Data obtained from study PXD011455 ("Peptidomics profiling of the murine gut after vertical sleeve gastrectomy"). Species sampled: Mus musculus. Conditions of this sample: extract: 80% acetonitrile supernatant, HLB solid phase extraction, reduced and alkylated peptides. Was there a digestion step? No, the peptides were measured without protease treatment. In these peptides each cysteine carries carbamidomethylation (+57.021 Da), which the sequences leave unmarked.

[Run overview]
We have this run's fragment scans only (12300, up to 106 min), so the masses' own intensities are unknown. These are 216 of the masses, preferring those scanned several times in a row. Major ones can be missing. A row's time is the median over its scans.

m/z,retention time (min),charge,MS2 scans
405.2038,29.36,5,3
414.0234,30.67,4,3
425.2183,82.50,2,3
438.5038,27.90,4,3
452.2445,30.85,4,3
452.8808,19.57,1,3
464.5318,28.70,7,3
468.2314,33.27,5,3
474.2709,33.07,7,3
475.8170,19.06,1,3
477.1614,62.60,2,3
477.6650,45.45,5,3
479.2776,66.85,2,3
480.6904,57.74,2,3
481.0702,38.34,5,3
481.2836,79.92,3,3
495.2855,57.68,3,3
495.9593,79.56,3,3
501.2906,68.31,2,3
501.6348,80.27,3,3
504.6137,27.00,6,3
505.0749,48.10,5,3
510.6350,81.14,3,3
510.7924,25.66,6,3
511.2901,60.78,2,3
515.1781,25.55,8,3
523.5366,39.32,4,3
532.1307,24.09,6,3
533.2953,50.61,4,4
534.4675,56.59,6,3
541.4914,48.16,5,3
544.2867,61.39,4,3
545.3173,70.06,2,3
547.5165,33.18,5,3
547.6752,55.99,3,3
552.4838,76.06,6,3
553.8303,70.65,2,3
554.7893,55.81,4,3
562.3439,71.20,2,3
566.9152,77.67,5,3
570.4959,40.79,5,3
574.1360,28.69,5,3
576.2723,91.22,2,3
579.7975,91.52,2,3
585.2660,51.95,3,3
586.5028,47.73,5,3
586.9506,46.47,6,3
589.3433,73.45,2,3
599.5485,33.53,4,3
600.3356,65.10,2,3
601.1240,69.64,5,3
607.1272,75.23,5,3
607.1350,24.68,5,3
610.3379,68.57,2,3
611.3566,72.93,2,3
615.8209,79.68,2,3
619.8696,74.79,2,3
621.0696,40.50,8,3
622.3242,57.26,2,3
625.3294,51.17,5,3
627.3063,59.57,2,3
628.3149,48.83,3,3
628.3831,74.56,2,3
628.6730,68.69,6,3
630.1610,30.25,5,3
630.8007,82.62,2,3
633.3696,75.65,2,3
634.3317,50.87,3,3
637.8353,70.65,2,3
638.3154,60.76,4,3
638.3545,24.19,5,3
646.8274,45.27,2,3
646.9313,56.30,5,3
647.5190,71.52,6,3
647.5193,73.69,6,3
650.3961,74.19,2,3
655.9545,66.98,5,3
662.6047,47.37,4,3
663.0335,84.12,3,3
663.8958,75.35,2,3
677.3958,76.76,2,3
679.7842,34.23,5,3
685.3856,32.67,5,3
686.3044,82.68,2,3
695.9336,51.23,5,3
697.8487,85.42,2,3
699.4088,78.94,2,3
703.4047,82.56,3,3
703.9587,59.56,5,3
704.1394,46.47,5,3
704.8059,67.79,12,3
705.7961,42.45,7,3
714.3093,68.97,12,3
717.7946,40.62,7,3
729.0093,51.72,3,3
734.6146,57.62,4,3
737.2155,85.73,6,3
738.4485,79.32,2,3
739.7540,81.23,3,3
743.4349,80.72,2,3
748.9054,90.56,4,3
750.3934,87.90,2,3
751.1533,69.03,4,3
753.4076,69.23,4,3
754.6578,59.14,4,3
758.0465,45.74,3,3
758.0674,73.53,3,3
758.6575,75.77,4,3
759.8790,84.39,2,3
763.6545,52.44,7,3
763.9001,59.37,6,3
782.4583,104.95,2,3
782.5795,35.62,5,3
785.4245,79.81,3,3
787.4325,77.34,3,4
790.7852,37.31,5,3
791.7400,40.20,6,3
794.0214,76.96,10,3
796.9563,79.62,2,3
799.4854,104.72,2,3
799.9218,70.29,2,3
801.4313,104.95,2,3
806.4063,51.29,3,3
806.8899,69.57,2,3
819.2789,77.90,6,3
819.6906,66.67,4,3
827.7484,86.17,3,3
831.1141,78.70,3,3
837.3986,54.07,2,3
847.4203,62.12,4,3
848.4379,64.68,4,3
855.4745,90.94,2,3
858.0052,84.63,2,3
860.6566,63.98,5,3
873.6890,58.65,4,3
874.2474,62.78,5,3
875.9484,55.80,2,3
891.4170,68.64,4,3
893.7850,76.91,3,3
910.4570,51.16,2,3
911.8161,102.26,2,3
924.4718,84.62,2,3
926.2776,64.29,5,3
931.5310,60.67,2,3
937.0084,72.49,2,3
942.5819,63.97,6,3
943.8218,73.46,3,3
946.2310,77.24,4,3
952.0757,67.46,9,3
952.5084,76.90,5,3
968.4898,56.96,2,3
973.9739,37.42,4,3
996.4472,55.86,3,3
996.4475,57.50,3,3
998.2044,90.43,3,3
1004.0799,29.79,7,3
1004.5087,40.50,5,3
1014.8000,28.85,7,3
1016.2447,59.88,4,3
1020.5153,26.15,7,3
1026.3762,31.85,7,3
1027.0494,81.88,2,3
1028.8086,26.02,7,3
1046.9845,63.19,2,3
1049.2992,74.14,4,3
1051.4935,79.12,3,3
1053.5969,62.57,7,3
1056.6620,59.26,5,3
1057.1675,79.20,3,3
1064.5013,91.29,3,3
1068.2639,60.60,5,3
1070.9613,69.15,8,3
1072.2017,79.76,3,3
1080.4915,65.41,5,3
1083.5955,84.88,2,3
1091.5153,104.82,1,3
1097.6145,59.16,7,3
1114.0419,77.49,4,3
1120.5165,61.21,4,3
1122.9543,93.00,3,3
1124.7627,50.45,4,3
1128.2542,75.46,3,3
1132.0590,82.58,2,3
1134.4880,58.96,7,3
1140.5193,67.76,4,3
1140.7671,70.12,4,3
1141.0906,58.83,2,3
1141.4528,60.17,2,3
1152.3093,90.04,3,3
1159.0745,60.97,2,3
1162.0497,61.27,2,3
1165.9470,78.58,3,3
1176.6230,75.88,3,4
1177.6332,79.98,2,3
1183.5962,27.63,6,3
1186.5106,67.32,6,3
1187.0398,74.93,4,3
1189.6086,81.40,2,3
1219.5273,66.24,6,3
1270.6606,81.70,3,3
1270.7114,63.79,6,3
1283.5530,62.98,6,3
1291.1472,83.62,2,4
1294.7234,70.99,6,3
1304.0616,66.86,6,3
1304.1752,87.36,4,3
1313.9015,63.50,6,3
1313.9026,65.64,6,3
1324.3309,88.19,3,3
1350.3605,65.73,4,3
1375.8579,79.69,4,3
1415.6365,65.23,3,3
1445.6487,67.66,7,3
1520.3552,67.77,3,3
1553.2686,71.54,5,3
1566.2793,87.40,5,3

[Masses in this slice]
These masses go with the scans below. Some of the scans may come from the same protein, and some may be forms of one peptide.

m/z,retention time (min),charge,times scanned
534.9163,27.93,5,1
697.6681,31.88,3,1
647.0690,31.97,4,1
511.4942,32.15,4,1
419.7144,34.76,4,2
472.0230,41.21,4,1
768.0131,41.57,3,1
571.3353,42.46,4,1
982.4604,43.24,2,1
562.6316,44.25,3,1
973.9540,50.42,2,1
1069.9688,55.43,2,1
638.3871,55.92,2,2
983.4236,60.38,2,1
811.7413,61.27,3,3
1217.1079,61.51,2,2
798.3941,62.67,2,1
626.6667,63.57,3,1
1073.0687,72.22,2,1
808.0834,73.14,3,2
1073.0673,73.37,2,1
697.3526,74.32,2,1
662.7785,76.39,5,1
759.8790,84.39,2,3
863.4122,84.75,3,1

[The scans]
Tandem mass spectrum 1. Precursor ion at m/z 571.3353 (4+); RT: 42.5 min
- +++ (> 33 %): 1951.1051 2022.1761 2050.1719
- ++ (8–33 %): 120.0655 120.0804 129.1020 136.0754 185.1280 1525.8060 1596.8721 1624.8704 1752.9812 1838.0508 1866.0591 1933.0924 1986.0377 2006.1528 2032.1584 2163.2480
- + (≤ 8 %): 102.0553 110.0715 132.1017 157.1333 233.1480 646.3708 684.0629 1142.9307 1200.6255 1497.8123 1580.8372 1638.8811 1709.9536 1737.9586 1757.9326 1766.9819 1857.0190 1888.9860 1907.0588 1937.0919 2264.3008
Top hit: IALKVSQLQERTGRTAPTVIT (good, 90%)
Protein: Phosphoglucomutase-1 (Pgm1, Q9D0F9)
Assignments: {"102.0553": "y1-H2O", "120.0655": "y1", "157.1333": "a2", "185.1280": "b2", "233.1480": "y2", "684.0629": "b19 3+", "1752.9812": "b16", "1757.9326": "y16", "1857.0190": "y17", "1933.0924": "b18-H2O", "1951.1051": "b18", "2022.1761": "a19", "2032.1584": "b19-H2O", "2050.1719": "b19", "2163.2480": "b20"}

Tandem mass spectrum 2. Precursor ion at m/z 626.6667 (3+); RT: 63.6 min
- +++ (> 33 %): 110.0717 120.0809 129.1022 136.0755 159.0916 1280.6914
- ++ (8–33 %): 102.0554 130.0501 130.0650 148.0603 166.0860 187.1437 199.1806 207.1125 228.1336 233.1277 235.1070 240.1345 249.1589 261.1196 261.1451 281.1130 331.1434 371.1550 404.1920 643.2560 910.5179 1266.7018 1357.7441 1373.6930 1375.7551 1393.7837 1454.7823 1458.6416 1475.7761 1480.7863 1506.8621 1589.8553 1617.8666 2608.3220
Top hit: PGTDLLKLKDFEPYLE (good, 90%)
Protein: Sphingosine-1-phosphate lyase 1 (Sgpl1, Q8R0X7)
Assignments: {"102.0554": "imm. E", "120.0809": "imm. F", "130.0501": "y1-H2O", "136.0755": "imm. Y", "148.0603": "y1", "228.1336": "a3", "261.1451": "y2", "371.1550": "b4", "1357.7441": "b12", "1454.7823": "b13", "1589.8553": "a14", "1617.8666": "b14"}

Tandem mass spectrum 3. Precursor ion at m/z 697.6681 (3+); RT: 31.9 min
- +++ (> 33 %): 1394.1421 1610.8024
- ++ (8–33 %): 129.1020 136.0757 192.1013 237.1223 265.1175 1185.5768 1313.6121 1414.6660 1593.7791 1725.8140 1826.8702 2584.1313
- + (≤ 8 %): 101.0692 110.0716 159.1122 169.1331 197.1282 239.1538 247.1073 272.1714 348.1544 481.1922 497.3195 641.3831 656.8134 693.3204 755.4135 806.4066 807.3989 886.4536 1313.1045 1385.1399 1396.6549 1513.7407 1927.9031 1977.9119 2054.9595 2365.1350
Top hit: YTTDPVTQGNQMNGSPKPR (firm, 99%)
Protein: Sphingosine-1-phosphate lyase 1 (Sgpl1, Q8R0X7)
Assignments: {"101.0692": "imm. Q", "136.0757": "imm. Y", "169.1331": "internal-PV-CO", "197.1282": "internal-PV", "237.1223": "a2", "247.1073": "b2-H2O", "265.1175": "b2", "272.1714": "y2", "348.1544": "b3-H2O", "481.1922": "b4", "497.3195": "y4", "641.3831": "y6", "755.4135": "y7", "886.4536": "y8", "1185.5768": "y11", "1313.6121": "y12", "1396.6549": "y13-H2O", "1414.6660": "y13", "1513.7407": "y14", "1593.7791": "y15-NH3", "1610.8024": "y15", "1725.8140": "y16", "1826.8702": "y17", "1927.9031": "y18"}

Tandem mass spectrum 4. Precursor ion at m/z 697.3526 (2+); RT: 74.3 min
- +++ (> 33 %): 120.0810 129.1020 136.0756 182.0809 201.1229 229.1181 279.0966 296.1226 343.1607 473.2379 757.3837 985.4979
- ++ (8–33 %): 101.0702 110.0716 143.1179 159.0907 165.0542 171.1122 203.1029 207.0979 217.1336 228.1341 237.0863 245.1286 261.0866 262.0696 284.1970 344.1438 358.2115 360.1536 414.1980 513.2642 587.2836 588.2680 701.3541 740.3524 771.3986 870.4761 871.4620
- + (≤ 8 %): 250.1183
Top hit: VAINDPFIDLNY (firm, 99%)
Protein: Glyceraldehyde-3-phosphate dehydrogenase (Gapdh, P16858)
Assignments: {"120.0810": "imm. F", "136.0756": "imm. Y", "143.1179": "a2", "171.1122": "b2", "182.0809": "y1", "201.1229": "internal-ID-CO", "217.1336": "internal-PF-CO", "228.1341": "internal-IN", "229.1181": "internal-ID", "245.1286": "internal-PF", "279.0966": "y2-NH3", "284.1970": "b3", "296.1226": "y2", "343.1607": "internal-IND", "358.2115": "internal-PFI", "360.1536": "internal-DPF", "414.1980": "internal-AIND", "473.2379": "internal-DPFI", "513.2642": "b5", "740.3524": "b7-NH3", "757.3837": "b7", "870.4761": "b8", "985.4979": "b9"}

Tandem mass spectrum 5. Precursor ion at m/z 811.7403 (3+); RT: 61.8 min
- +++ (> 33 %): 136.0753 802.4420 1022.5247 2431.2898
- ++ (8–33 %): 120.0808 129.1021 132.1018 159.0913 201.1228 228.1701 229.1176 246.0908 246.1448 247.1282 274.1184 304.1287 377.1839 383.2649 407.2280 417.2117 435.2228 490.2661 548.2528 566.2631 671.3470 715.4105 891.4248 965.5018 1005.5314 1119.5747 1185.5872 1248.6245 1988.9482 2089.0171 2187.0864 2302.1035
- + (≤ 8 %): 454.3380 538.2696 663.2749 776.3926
Top hit: VKLISWYDNEYGYSNRVVDL (firm, 99%)
Protein: Glyceraldehyde-3-phosphate dehydrogenase (Gapdh, P16858)
Assignments: {"132.1018": "y1", "136.0753": "imm. Y", "159.0913": "imm. W", "201.1228": "internal-IS", "228.1701": "b2", "229.1176": "y2-H2O", "247.1282": "y2", "274.1184": "internal-SW", "454.3380": "b4", "715.4105": "y6", "802.4420": "y7", "965.5018": "y8", "1005.5314": "b8", "1022.5247": "y9", "1119.5747": "b9", "1185.5872": "y10", "1248.6245": "b10", "1988.9482": "b16", "2187.0864": "b18", "2302.1035": "b19"}

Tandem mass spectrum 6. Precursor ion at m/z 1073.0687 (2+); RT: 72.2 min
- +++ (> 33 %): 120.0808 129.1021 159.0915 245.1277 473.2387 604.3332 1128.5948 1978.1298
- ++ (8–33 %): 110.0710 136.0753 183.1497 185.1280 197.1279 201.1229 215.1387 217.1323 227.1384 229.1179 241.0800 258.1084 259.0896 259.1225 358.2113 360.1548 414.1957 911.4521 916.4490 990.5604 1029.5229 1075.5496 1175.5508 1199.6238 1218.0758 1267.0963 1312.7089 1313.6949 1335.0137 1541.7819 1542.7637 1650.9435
Top hit: AAICSGKVEIVAINDPFIDL (good, 90%)
Protein: Glyceraldehyde-3-phosphate dehydrogenase (Gapdh, P16858)
Assignments: {"120.0808": "imm. F", "229.1179": "y2-H2O", "358.2113": "internal-PFI", "414.1957": "internal-AIND", "604.3332": "y5", "916.4490": "b9", "1029.5229": "b10", "1128.5948": "b11", "1199.6238": "b12", "1312.7089": "b13", "1541.7819": "b15"}

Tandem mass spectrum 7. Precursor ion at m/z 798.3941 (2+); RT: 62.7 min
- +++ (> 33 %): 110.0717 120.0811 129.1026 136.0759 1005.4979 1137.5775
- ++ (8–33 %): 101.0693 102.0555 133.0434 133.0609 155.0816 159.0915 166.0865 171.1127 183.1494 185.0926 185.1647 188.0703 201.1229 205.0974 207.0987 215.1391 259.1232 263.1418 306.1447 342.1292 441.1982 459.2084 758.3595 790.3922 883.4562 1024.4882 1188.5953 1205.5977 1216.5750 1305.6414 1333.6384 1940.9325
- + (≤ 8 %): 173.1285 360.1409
Top hit: [Acetyl]-SETVICSSRATVML (good, 90%)
Protein: Vasodilator-stimulated phosphoprotein (Vasp, P70460)
Assignments: {"102.0555": "a1", "133.0434": "imm. C(cam)", "263.1418": "y2", "342.1292": "b3-H2O", "360.1409": "b3", "441.1982": "b4-H2O", "459.2084": "b4", "1024.4882": "y9", "1137.5775": "y10", "1305.6414": "a12", "1333.6384": "b12"}

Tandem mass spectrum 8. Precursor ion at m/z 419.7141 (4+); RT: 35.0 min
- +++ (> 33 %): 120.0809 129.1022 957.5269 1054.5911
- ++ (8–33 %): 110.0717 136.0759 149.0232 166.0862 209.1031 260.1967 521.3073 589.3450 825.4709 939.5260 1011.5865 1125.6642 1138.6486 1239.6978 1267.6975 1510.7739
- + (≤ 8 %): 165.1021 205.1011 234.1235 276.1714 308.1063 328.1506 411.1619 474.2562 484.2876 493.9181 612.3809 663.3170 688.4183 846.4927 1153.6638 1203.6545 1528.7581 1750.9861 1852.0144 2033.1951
Top hit: FCETGAGKHVPRAVF (firm, 99%)
Protein: Tubulin alpha-4A chain (Tuba4a, P68368)
Assignments: {"110.0717": "imm. H", "120.0809": "imm. F", "166.0862": "y1", "308.1063": "b2", "589.3450": "y5", "688.4183": "y6", "825.4709": "y7", "1138.6486": "y11", "1239.6978": "y12", "1510.7739": "b14", "1528.7581": "y14"}

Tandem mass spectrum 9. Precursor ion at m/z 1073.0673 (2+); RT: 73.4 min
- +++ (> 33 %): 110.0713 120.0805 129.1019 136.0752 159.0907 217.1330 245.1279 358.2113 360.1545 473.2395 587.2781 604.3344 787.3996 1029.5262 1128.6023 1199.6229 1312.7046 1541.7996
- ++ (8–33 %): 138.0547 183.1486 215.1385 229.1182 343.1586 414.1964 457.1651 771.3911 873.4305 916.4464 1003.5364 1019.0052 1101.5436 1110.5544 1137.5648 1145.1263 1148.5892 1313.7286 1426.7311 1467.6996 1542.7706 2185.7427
The same precursor as scan 6. Recurring here: that scan's b9, b10, b11, b12, b13, b15 and y5.
Top hit: AAICSGKVEIVAINDPFIDL (good, 90%)
Protein: Glyceraldehyde-3-phosphate dehydrogenase (Gapdh, P16858)
Assignments: {"120.0805": "imm. F", "229.1182": "y2-H2O", "343.1586": "internal-IND", "414.1964": "internal-AIND", "604.3344": "y5", "771.3911": "b15 2+", "787.3996": "b8", "916.4464": "b9", "1029.5262": "b10", "1128.6023": "b11", "1199.6229": "b12", "1312.7046": "b13", "1426.7311": "b14", "1541.7996": "b15"}

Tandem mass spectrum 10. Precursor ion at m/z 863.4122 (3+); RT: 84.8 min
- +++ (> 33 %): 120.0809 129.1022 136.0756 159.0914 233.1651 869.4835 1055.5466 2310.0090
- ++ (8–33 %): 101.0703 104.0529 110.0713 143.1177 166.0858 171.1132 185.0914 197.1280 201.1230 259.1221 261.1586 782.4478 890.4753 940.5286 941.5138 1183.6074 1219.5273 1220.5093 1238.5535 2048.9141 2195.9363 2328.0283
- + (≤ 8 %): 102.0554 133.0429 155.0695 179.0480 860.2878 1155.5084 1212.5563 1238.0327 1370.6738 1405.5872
Top hit: IFDDSFEHEVWQDASSFRLIF (good, 90%)
Protein: Aspartyl/asparaginyl beta-hydroxylase (Asph, Q8BSY0)
Assignments: {"101.0703": "imm. Q", "102.0554": "imm. E", "110.0713": "imm. H", "120.0809": "imm. F", "159.0914": "imm. W", "166.0858": "y1", "233.1651": "a2", "261.1586": "b2", "782.4478": "y6", "869.4835": "y7", "940.5286": "y8", "1055.5466": "y9", "1155.5084": "b19 2+", "1183.6074": "y10", "1219.5273": "b10", "1405.5872": "b11", "2310.0090": "b19", "2328.0283": "y19"}

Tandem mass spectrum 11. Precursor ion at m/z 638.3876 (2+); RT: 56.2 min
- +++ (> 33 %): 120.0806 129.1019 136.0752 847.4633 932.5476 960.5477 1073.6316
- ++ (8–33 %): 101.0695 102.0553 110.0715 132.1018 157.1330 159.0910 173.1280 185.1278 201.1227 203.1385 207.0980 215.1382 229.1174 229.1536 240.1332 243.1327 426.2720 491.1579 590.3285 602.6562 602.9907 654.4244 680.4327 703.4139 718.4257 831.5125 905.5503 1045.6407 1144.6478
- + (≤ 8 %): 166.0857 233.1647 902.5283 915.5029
Top hit: IEKPAGPPGILAL (firm, 99%)
Protein: Myosin-9 (Myh9, Q8VDD5)
Assignments: {"102.0553": "imm. E", "132.1018": "y1", "185.1278": "y2-H2O", "203.1385": "y2", "215.1382": "a2", "243.1327": "b2", "680.4327": "y7", "847.4633": "b9", "905.5503": "y10", "932.5476": "a10", "960.5477": "b10", "1045.6407": "a11", "1073.6316": "b11"}

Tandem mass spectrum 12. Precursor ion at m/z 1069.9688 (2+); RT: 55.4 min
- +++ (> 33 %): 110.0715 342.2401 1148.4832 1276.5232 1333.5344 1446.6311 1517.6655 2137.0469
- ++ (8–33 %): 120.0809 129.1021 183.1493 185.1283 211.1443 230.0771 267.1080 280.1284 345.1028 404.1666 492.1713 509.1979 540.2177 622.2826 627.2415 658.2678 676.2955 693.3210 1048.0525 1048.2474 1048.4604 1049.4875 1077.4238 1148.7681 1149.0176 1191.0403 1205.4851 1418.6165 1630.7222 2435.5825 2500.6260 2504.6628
Top hit: NSNSHSSTFDAGAGIALNDNF (firm, 99%)
Protein: Glyceraldehyde-3-phosphate dehydrogenase (Gapdh, P16858)
Assignments: {"110.0715": "imm. H", "120.0809": "imm. F", "185.1283": "internal-IA", "230.0771": "internal-ND", "280.1284": "y2", "492.1713": "y4-NH3", "509.1979": "y4", "540.2177": "b5", "622.2826": "y5", "627.2415": "b6", "658.2678": "b14-H2O 2+", "676.2955": "y6-NH3", "693.3210": "y6", "1077.4238": "b10", "1205.4851": "b12", "1276.5232": "b13", "1333.5344": "b14", "1446.6311": "b15", "1517.6655": "b16", "1630.7222": "b17"}

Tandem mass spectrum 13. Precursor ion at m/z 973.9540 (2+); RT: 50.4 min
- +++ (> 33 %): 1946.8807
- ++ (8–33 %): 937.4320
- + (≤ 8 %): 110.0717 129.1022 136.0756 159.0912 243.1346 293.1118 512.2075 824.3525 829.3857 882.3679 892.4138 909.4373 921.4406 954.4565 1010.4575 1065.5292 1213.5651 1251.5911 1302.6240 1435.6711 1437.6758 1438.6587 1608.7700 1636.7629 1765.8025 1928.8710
Top hit: [Gln->pyro-Glu]-QERDPTNIKWGEAGAEY (good, 90%)
Protein: Glyceraldehyde-3-phosphate dehydrogenase (Gapdh, P16858)
Assignments: {"136.0756": "imm. Y", "159.0912": "imm. W", "293.1118": "y2-H2O", "512.2075": "b4", "824.3525": "b7", "882.3679": "y8", "909.4373": "y16-H2O 2+", "937.4320": "b8", "1010.4575": "y9", "1065.5292": "b9", "1251.5911": "b10", "1435.6711": "y13", "1437.6758": "b12", "1608.7700": "a15", "1636.7629": "b15", "1765.8025": "b16", "1946.8807": "prec"}

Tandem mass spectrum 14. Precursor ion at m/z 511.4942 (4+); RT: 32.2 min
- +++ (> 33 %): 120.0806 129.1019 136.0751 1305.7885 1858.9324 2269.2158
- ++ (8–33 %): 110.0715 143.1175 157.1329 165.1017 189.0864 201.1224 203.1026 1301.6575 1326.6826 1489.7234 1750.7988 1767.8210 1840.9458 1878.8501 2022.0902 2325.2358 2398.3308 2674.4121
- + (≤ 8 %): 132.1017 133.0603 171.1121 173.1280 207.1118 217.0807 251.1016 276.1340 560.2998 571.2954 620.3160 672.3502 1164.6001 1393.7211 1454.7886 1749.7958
Top hit: FQYDSTHGKFNGTVKAEN (good, 90%)
Protein: Glyceraldehyde-3-phosphate dehydrogenase (Gapdh, P16858)
Assignments: {"110.0715": "imm. H", "120.0806": "imm. F", "133.0603": "y1", "136.0751": "imm. Y", "173.1280": "internal-TV-CO", "189.0864": "internal-ST", "201.1224": "internal-TV", "276.1340": "b2", "560.2998": "y5", "1164.6001": "y11", "1301.6575": "y12", "1489.7234": "y14", "1749.7958": "y16-H2O", "1750.7988": "y16-NH3", "1767.8210": "y16", "1878.8501": "y17-NH3"}

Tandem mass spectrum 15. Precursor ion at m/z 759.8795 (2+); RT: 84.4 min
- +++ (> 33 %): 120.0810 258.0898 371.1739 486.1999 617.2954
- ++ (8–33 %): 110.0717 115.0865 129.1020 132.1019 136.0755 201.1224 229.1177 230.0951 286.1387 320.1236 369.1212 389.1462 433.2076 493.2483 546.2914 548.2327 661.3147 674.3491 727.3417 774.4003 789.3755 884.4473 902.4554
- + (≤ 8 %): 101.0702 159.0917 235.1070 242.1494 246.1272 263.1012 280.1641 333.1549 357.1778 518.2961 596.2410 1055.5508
Top hit: IDFGLDLQPCIDL (good, 90%); else LDFGLDLQPCIDL (speculative, 10%)
I/L variants: identical fragment masses.
Protein: Myosin-9 (Myh9, Q8VDD5) (or a close relative)
Assignments (top candidate): {"101.0702": "imm. Q", "120.0810": "imm. F", "132.1019": "y1", "201.1224": "a2", "229.1177": "b2", "230.0951": "internal-PC-CO", "235.1070": "internal-DF-CO", "242.1494": "internal-LQ", "258.0898": "internal-PC", "263.1012": "internal-DF", "286.1387": "internal-GLD", "320.1236": "internal-DFG", "357.1778": "internal-DLQ", "371.1739": "internal-PCI", "389.1462": "internal-CID", "433.2076": "b4", "486.1999": "internal-PCID", "518.2961": "a5", "546.2914": "b5", "617.2954": "y5", "661.3147": "b6", "727.3417": "y6-H2O", "774.4003": "b7", "884.4473": "b8-H2O", "902.4554": "b8"}

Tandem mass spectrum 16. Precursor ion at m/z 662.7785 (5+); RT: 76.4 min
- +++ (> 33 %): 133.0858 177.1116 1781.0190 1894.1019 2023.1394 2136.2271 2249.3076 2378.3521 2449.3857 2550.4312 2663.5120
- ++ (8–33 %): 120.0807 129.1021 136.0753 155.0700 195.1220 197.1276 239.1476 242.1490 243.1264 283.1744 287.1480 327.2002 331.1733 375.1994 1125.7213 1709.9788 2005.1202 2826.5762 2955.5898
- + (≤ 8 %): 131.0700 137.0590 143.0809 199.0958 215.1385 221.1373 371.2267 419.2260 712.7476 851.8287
Top hit: unidentified

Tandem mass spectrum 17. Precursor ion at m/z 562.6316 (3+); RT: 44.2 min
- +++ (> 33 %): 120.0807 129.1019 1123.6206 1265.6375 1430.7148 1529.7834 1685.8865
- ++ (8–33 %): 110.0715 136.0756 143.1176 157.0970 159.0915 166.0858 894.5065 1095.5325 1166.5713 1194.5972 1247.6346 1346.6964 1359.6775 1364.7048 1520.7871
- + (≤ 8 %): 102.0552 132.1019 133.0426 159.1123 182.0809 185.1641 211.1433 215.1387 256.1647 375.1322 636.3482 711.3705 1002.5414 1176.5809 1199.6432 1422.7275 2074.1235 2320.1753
Top hit: GVVACGLRHIDDKVF (good, 90%)
Protein: NADP-dependent malic enzyme (Me1, P06801)
Assignments: {"110.0715": "imm. H", "120.0807": "imm. F", "129.1019": "a2", "133.0426": "imm. C(cam)", "157.0970": "b2", "166.0858": "y1", "256.1647": "b3", "711.3705": "b13 2+", "1199.6432": "y10", "1359.6775": "y11", "1430.7148": "y12", "1520.7871": "b14", "1529.7834": "y13"}

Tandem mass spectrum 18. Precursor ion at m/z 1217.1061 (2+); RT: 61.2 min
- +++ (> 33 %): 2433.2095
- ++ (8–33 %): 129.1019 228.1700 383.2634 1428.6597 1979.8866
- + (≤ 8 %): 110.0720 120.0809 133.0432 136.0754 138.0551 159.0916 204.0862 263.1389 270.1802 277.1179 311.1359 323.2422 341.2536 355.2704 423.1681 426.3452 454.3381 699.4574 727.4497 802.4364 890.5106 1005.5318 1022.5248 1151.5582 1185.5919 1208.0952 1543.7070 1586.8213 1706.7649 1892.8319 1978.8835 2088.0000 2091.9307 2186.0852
The same neutral mass as scan 5, in a different charge state. Recurring here: scan 5's b2, b4, b8, y7, y9 and y10.
Top hit: VKLISWYDNEYGYSNRVVDL (firm, 99%)
Protein: Glyceraldehyde-3-phosphate dehydrogenase (Gapdh, P16858)
Assignments: {"136.0754": "imm. Y", "159.0916": "imm. W", "228.1700": "b2", "323.2422": "b3-H2O", "341.2536": "b3", "355.2704": "internal-KLI", "426.3452": "a4", "454.3381": "b4", "699.4574": "a6", "727.4497": "b6", "802.4364": "y7", "890.5106": "b7", "1005.5318": "b8", "1022.5248": "y9", "1151.5582": "b19 2+", "1185.5919": "y10", "1208.0952": "prec-H2O 2+", "1428.6597": "y12", "1543.7070": "y13", "1706.7649": "y14", "1892.8319": "y15", "1979.8866": "y16", "2088.0000": "b17", "2433.2095": "prec"}

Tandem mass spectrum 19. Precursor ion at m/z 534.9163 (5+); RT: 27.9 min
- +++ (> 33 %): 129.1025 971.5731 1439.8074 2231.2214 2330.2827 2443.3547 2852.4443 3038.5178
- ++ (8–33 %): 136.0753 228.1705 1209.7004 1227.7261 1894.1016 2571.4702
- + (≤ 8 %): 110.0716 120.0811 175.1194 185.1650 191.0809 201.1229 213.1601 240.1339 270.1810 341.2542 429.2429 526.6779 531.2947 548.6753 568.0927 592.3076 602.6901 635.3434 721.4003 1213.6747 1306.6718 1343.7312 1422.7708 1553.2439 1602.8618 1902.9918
Top hit: VKIVTVKTQAYPDQKPGTSGLRKR (good, 90%)
Protein: Phosphoglucomutase-1 (Pgm1, Q9D0F9)
Assignments: {"136.0753": "imm. Y", "175.1194": "y1", "185.1650": "internal-IV-CO", "201.1229": "internal-VT", "213.1601": "internal-IV", "228.1705": "b2", "341.2542": "b3", "429.2429": "internal-KTQA", "971.5731": "y9", "1213.6747": "y22-NH3 2+", "1227.7261": "y11", "1422.7708": "y13-NH3", "1439.8074": "y13", "1602.8618": "y14", "2231.2214": "y20", "2330.2827": "y21", "2443.3547": "y22", "2571.4702": "y23"}

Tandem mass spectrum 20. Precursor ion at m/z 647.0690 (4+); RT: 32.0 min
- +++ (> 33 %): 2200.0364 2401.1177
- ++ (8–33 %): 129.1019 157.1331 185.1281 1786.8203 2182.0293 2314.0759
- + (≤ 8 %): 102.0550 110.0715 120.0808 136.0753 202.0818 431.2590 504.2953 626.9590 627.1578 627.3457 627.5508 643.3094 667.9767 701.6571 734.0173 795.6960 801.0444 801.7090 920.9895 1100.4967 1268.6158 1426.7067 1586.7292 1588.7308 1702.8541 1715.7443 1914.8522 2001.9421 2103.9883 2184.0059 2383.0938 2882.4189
Top hit: ALSNPTSKAECSAEQCYKVTKGR (good, 90%)
Protein: NADP-dependent malic enzyme (Me1, P06801)
Assignments: {"102.0550": "imm. E", "136.0753": "imm. Y", "157.1331": "a2", "185.1281": "b2", "202.0818": "internal-SN", "667.9767": "y17 3+", "734.0173": "y19 3+", "801.0444": "y21 3+", "1426.7067": "y12", "1586.7292": "y13", "1786.8203": "y15", "2001.9421": "y17", "2182.0293": "y19-H2O", "2200.0364": "y19", "2314.0759": "y20", "2383.0938": "y21-H2O", "2401.1177": "y21"}

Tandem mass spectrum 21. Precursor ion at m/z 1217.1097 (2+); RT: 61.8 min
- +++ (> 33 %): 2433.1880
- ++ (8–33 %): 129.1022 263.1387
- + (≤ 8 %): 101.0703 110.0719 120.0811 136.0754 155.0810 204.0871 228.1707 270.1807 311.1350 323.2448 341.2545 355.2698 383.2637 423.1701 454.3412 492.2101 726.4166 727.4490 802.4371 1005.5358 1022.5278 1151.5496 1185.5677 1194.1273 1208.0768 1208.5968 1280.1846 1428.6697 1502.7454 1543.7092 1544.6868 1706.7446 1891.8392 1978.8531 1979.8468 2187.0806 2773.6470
The same neutral mass as scan 5, at another charge and at about the same time. Shared peaks include scan 5's b2, b4, b8, b18, y7, y9 and y10.
Top hit: VKLISWYDNEYGYSNRVVDL (firm, 99%)
Protein: Glyceraldehyde-3-phosphate dehydrogenase (Gapdh, P16858)
Assignments: {"136.0754": "imm. Y", "228.1707": "b2", "323.2448": "b3-H2O", "341.2545": "b3", "355.2698": "internal-KLI", "454.3412": "b4", "727.4490": "b6", "802.4371": "y7", "1005.5358": "b8", "1022.5278": "y9", "1151.5496": "b19 2+", "1185.5677": "y10", "1208.5968": "prec-NH3 2+", "1428.6697": "y12", "1543.7092": "y13", "1706.7446": "y14", "1979.8468": "y16", "2187.0806": "b18", "2433.1880": "prec"}

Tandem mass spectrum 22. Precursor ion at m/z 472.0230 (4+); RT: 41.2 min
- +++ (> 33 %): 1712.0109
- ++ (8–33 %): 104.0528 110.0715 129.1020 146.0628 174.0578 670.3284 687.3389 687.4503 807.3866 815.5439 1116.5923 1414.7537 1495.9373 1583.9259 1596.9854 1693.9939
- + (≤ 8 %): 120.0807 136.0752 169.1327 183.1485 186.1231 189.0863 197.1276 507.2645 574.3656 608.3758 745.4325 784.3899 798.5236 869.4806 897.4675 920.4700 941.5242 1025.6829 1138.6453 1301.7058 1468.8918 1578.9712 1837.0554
Top hit: [Acetyl]-MDTSRVQPIKLARVTK (good, 90%)
Protein: Small ribosomal subunit protein eS28 (Rps28, P62858)
Assignments: {"104.0528": "imm. M", "129.1020": "y1-H2O", "146.0628": "a1", "174.0578": "b1", "189.0863": "internal-TS", "574.3656": "y5", "687.4503": "y6", "798.5236": "y7-NH3", "815.5439": "y7", "1025.6829": "y9", "1495.9373": "y13", "1578.9712": "y14-H2O", "1596.9854": "y14", "1693.9939": "y15-H2O", "1712.0109": "y15"}

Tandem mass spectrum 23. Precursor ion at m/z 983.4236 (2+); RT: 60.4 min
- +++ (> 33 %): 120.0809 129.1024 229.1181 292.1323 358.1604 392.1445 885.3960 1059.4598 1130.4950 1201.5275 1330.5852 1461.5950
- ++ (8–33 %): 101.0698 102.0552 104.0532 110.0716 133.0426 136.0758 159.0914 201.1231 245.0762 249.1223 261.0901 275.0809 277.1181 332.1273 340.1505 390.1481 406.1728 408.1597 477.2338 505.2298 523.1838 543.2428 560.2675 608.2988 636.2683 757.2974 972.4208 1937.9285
Top hit: LDEFMEAASSKYGMNCL (firm, 99%)
Protein: NADP-dependent malic enzyme (Me1, P06801)
Assignments: {"102.0552": "imm. E", "104.0532": "imm. M", "120.0809": "imm. F", "133.0426": "imm. C(cam)", "136.0758": "imm. Y", "201.1231": "a2", "229.1181": "b2", "245.0762": "internal-DE", "249.1223": "internal-EF-CO", "261.0901": "internal-ME", "275.0809": "internal-NC", "277.1181": "internal-EF", "292.1323": "y2", "332.1273": "internal-MEA", "340.1505": "b3-H2O", "358.1604": "b3", "390.1481": "internal-EFM-H2O", "392.1445": "internal-DEF", "406.1728": "y3", "408.1597": "internal-EFM", "477.2338": "a4", "505.2298": "b4", "523.1838": "internal-DEFM", "636.2683": "b5", "757.2974": "y6", "885.3960": "y7", "972.4208": "y8", "1059.4598": "y9", "1130.4950": "y10", "1201.5275": "y11", "1330.5852": "y12", "1461.5950": "y13"}

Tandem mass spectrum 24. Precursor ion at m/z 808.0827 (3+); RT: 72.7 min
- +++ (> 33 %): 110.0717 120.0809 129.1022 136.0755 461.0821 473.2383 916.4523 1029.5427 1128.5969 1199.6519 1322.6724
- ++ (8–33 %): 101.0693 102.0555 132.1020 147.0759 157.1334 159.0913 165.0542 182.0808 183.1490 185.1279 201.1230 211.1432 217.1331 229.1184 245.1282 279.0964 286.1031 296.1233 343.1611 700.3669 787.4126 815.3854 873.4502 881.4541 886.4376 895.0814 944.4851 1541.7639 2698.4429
Relative to scan 6, the neutral mass is about 277.10 Da heavier. The peaks in common include scan 6's b9, b10 and b11. Moved by the same mass: that scan's y5 to 881.4541 (y7 here).
Top hit: AAICSGKVEIVAINDPFIDLNY (good, 90%)
Protein: Glyceraldehyde-3-phosphate dehydrogenase (Gapdh, P16858)
Assignments: {"102.0555": "imm. E", "120.0809": "imm. F", "136.0755": "imm. Y", "182.0808": "y1", "279.0964": "y2-NH3", "296.1233": "y2", "343.1611": "internal-IND", "473.2383": "internal-DPFI", "700.3669": "internal-PFIDLN", "787.4126": "b8", "881.4541": "y7", "916.4523": "b9", "1029.5427": "b10", "1128.5969": "b11", "1199.6519": "b12"}

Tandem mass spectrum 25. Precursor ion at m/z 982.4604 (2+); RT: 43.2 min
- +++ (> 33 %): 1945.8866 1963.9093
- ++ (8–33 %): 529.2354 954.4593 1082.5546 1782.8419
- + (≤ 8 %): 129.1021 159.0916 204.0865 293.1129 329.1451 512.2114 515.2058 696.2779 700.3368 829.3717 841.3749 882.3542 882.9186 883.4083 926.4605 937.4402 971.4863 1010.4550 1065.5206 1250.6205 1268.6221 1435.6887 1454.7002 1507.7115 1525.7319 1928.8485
Relative to scan 13, the neutral mass is about 17.01 Da heavier. Shared peaks include scan 13's y8, y9 and y13. Moved by the same mass: scan 13's b7 to 841.3749, b8 to 954.4593, b9 to 1082.5546, b10 to 1268.6221, b12 to 1454.7002.
Top hit: QERDPTNIKWGEAGAEY (firm, 99%)
Protein: Glyceraldehyde-3-phosphate dehydrogenase (Gapdh, P16858)
Assignments: {"159.0916": "imm. W", "293.1129": "y2-H2O", "329.1451": "internal-EAGA", "512.2114": "b4-NH3", "529.2354": "b4", "696.2779": "y7", "841.3749": "b7", "882.3542": "y8", "882.9186": "b16-H2O 2+", "883.4083": "b16-NH3 2+", "926.4605": "a8", "937.4402": "b8-NH3", "954.4593": "b8", "1010.4550": "y9", "1065.5206": "b9-NH3", "1082.5546": "b9", "1250.6205": "b10-H2O", "1268.6221": "b10", "1435.6887": "y13", "1454.7002": "b12", "1507.7115": "b13-H2O", "1525.7319": "b13", "1782.8419": "b16", "1963.9093": "prec"}

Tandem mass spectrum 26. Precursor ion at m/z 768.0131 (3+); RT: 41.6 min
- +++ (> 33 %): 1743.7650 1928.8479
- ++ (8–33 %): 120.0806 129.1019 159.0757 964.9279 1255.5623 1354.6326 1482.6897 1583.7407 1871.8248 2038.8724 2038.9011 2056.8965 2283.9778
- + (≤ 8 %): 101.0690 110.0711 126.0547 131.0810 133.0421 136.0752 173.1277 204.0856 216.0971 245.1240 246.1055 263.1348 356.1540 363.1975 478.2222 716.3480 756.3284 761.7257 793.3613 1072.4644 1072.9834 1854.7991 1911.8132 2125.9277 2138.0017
Top hit: TGSQGQCTQVRVEFMDDTSR (firm, 99%)
Protein: Small ribosomal subunit protein eS28 (Rps28, P62858)
Assignments: {"101.0690": "imm. Q", "120.0806": "imm. F", "131.0810": "a2", "133.0421": "imm. C(cam)", "159.0757": "b2", "216.0971": "internal-SQ", "245.1240": "y2-NH3", "246.1055": "b3", "356.1540": "b4-H2O", "363.1975": "y3", "478.2222": "y4", "964.9279": "y16 2+", "1072.4644": "y18 2+", "1255.5623": "y10", "1354.6326": "y11", "1482.6897": "y12", "1583.7407": "y13", "1743.7650": "y14", "1854.7991": "y15-NH3", "1871.8248": "y15", "1911.8132": "y16-NH3", "1928.8479": "y16", "2038.9011": "y17-H2O", "2056.8965": "y17", "2125.9277": "y18-H2O"}

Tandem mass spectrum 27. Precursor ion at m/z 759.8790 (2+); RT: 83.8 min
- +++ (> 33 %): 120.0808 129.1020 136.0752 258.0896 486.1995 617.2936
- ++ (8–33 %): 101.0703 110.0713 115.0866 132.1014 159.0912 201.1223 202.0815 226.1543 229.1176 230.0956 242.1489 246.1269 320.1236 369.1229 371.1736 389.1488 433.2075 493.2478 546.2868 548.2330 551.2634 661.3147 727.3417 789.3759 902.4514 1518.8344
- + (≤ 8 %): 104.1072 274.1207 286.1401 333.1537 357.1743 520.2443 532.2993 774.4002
Same precursor as scan 15. Shared peaks include scan 15's b2, b4, b5, b6, b7, b8, y1 and y5.
Top hit: IDFGLDLQPCIDL (good, 90%); else LDFGLDLQPCIDL (speculative, 10%)
I/L variants: identical fragment masses.
Protein: Myosin-9 (Myh9, Q8VDD5) (or a close relative)
Assignments (top candidate): {"101.0703": "imm. Q", "120.0808": "imm. F", "132.1014": "y1", "201.1223": "a2", "229.1176": "b2", "230.0956": "internal-PC-CO", "242.1489": "internal-LQ", "246.1269": "internal-CI-CO", "258.0896": "internal-PC", "274.1207": "internal-CI", "286.1401": "internal-GLD", "320.1236": "internal-DFG", "357.1743": "internal-DLQ", "371.1736": "internal-PCI", "389.1488": "internal-CID", "433.2075": "b4", "486.1995": "internal-PCID", "520.2443": "y4", "546.2868": "b5", "617.2936": "y5", "661.3147": "b6", "727.3417": "y6-H2O", "774.4002": "b7", "902.4514": "b8"}

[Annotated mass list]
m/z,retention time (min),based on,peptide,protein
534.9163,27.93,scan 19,VKIVTVKTQAYPDQKPGTSGLRKR,Pgm1
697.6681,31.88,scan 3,YTTDPVTQGNQMNGSPKPR,Sgpl1
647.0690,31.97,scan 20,ALSNPTSKAECSAEQCYKVTKGR,Me1
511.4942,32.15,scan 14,FQYDSTHGKFNGTVKAEN,Gapdh
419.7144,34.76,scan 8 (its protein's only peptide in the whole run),FCETGAGKHVPRAVF,Tuba4a (rests on one peptide)
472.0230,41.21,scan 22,[Acetyl]-MDTSRVQPIKLARVTK,Rps28
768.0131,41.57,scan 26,TGSQGQCTQVRVEFMDDTSR,Rps28
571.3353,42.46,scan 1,IALKVSQLQERTGRTAPTVIT,Pgm1
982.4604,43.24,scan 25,QERDPTNIKWGEAGAEY,Gapdh
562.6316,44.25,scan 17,GVVACGLRHIDDKVF,Me1
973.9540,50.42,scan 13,[Gln->pyro-Glu]-QERDPTNIKWGEAGAEY,Gapdh
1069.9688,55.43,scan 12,NSNSHSSTFDAGAGIALNDNF,Gapdh
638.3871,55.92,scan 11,IEKPAGPPGILAL,Myh9
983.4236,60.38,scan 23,LDEFMEAASSKYGMNCL,Me1
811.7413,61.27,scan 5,VKLISWYDNEYGYSNRVVDL,Gapdh
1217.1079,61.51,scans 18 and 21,VKLISWYDNEYGYSNRVVDL,Gapdh
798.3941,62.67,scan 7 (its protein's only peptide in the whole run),[Acetyl]-SETVICSSRATVML,Vasp (rests on one peptide)
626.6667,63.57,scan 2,PGTDLLKLKDFEPYLE,Sgpl1
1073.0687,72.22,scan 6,AAICSGKVEIVAINDPFIDL,Gapdh
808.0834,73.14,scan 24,AAICSGKVEIVAINDPFIDLNY,Gapdh
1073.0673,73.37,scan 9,AAICSGKVEIVAINDPFIDL,Gapdh
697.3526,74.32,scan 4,VAINDPFIDLNY,Gapdh
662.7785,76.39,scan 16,unlabelled,-
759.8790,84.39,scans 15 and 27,IDFGLDLQPCIDL,Myh9 (or a close relative)
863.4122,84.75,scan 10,IFDDSFEHEVWQDASSFRLIF,Asph

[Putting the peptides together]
- Scans 1 and 19: 2 peptides of Phosphoglucomutase-1 (Pgm1, Q9D0F9). These scans cover residues 2-25 and 542-562 of its 562 residues.
- Scans 2 and 3: 2 peptides of Sphingosine-1-phosphate lyase 1 (Sgpl1, Q8R0X7). These scans cover residues 2-17 and 550-568 of its 568 residues.
- Scans 4, 5, 6, 9, 12, 13, 14, 18, 21, 24 and 25: 7 peptides of Glyceraldehyde-3-phosphate dehydrogenase (Gapdh, P16858). These scans cover residues 19-40, 45-62, 76-92 and 285-325 of its 333 residues.
- Scans 11, 15 and 27: 2 peptides of Myosin-9 (Myh9, Q8VDD5). These scans cover residues 502-527 of its 1960 residues. 1 of the peptides could also come from a close relative.
- Scans 17, 20 and 23: 3 peptides of NADP-dependent malic enzyme (Me1, P06801). These scans cover residues 225-241, 405-427 and 464-478 of its 572 residues.
- Scans 22 and 26: 2 peptides of Small ribosomal subunit protein eS28 (Rps28, P62858). These scans cover residues 1-16 and 21-40 of its 69 residues.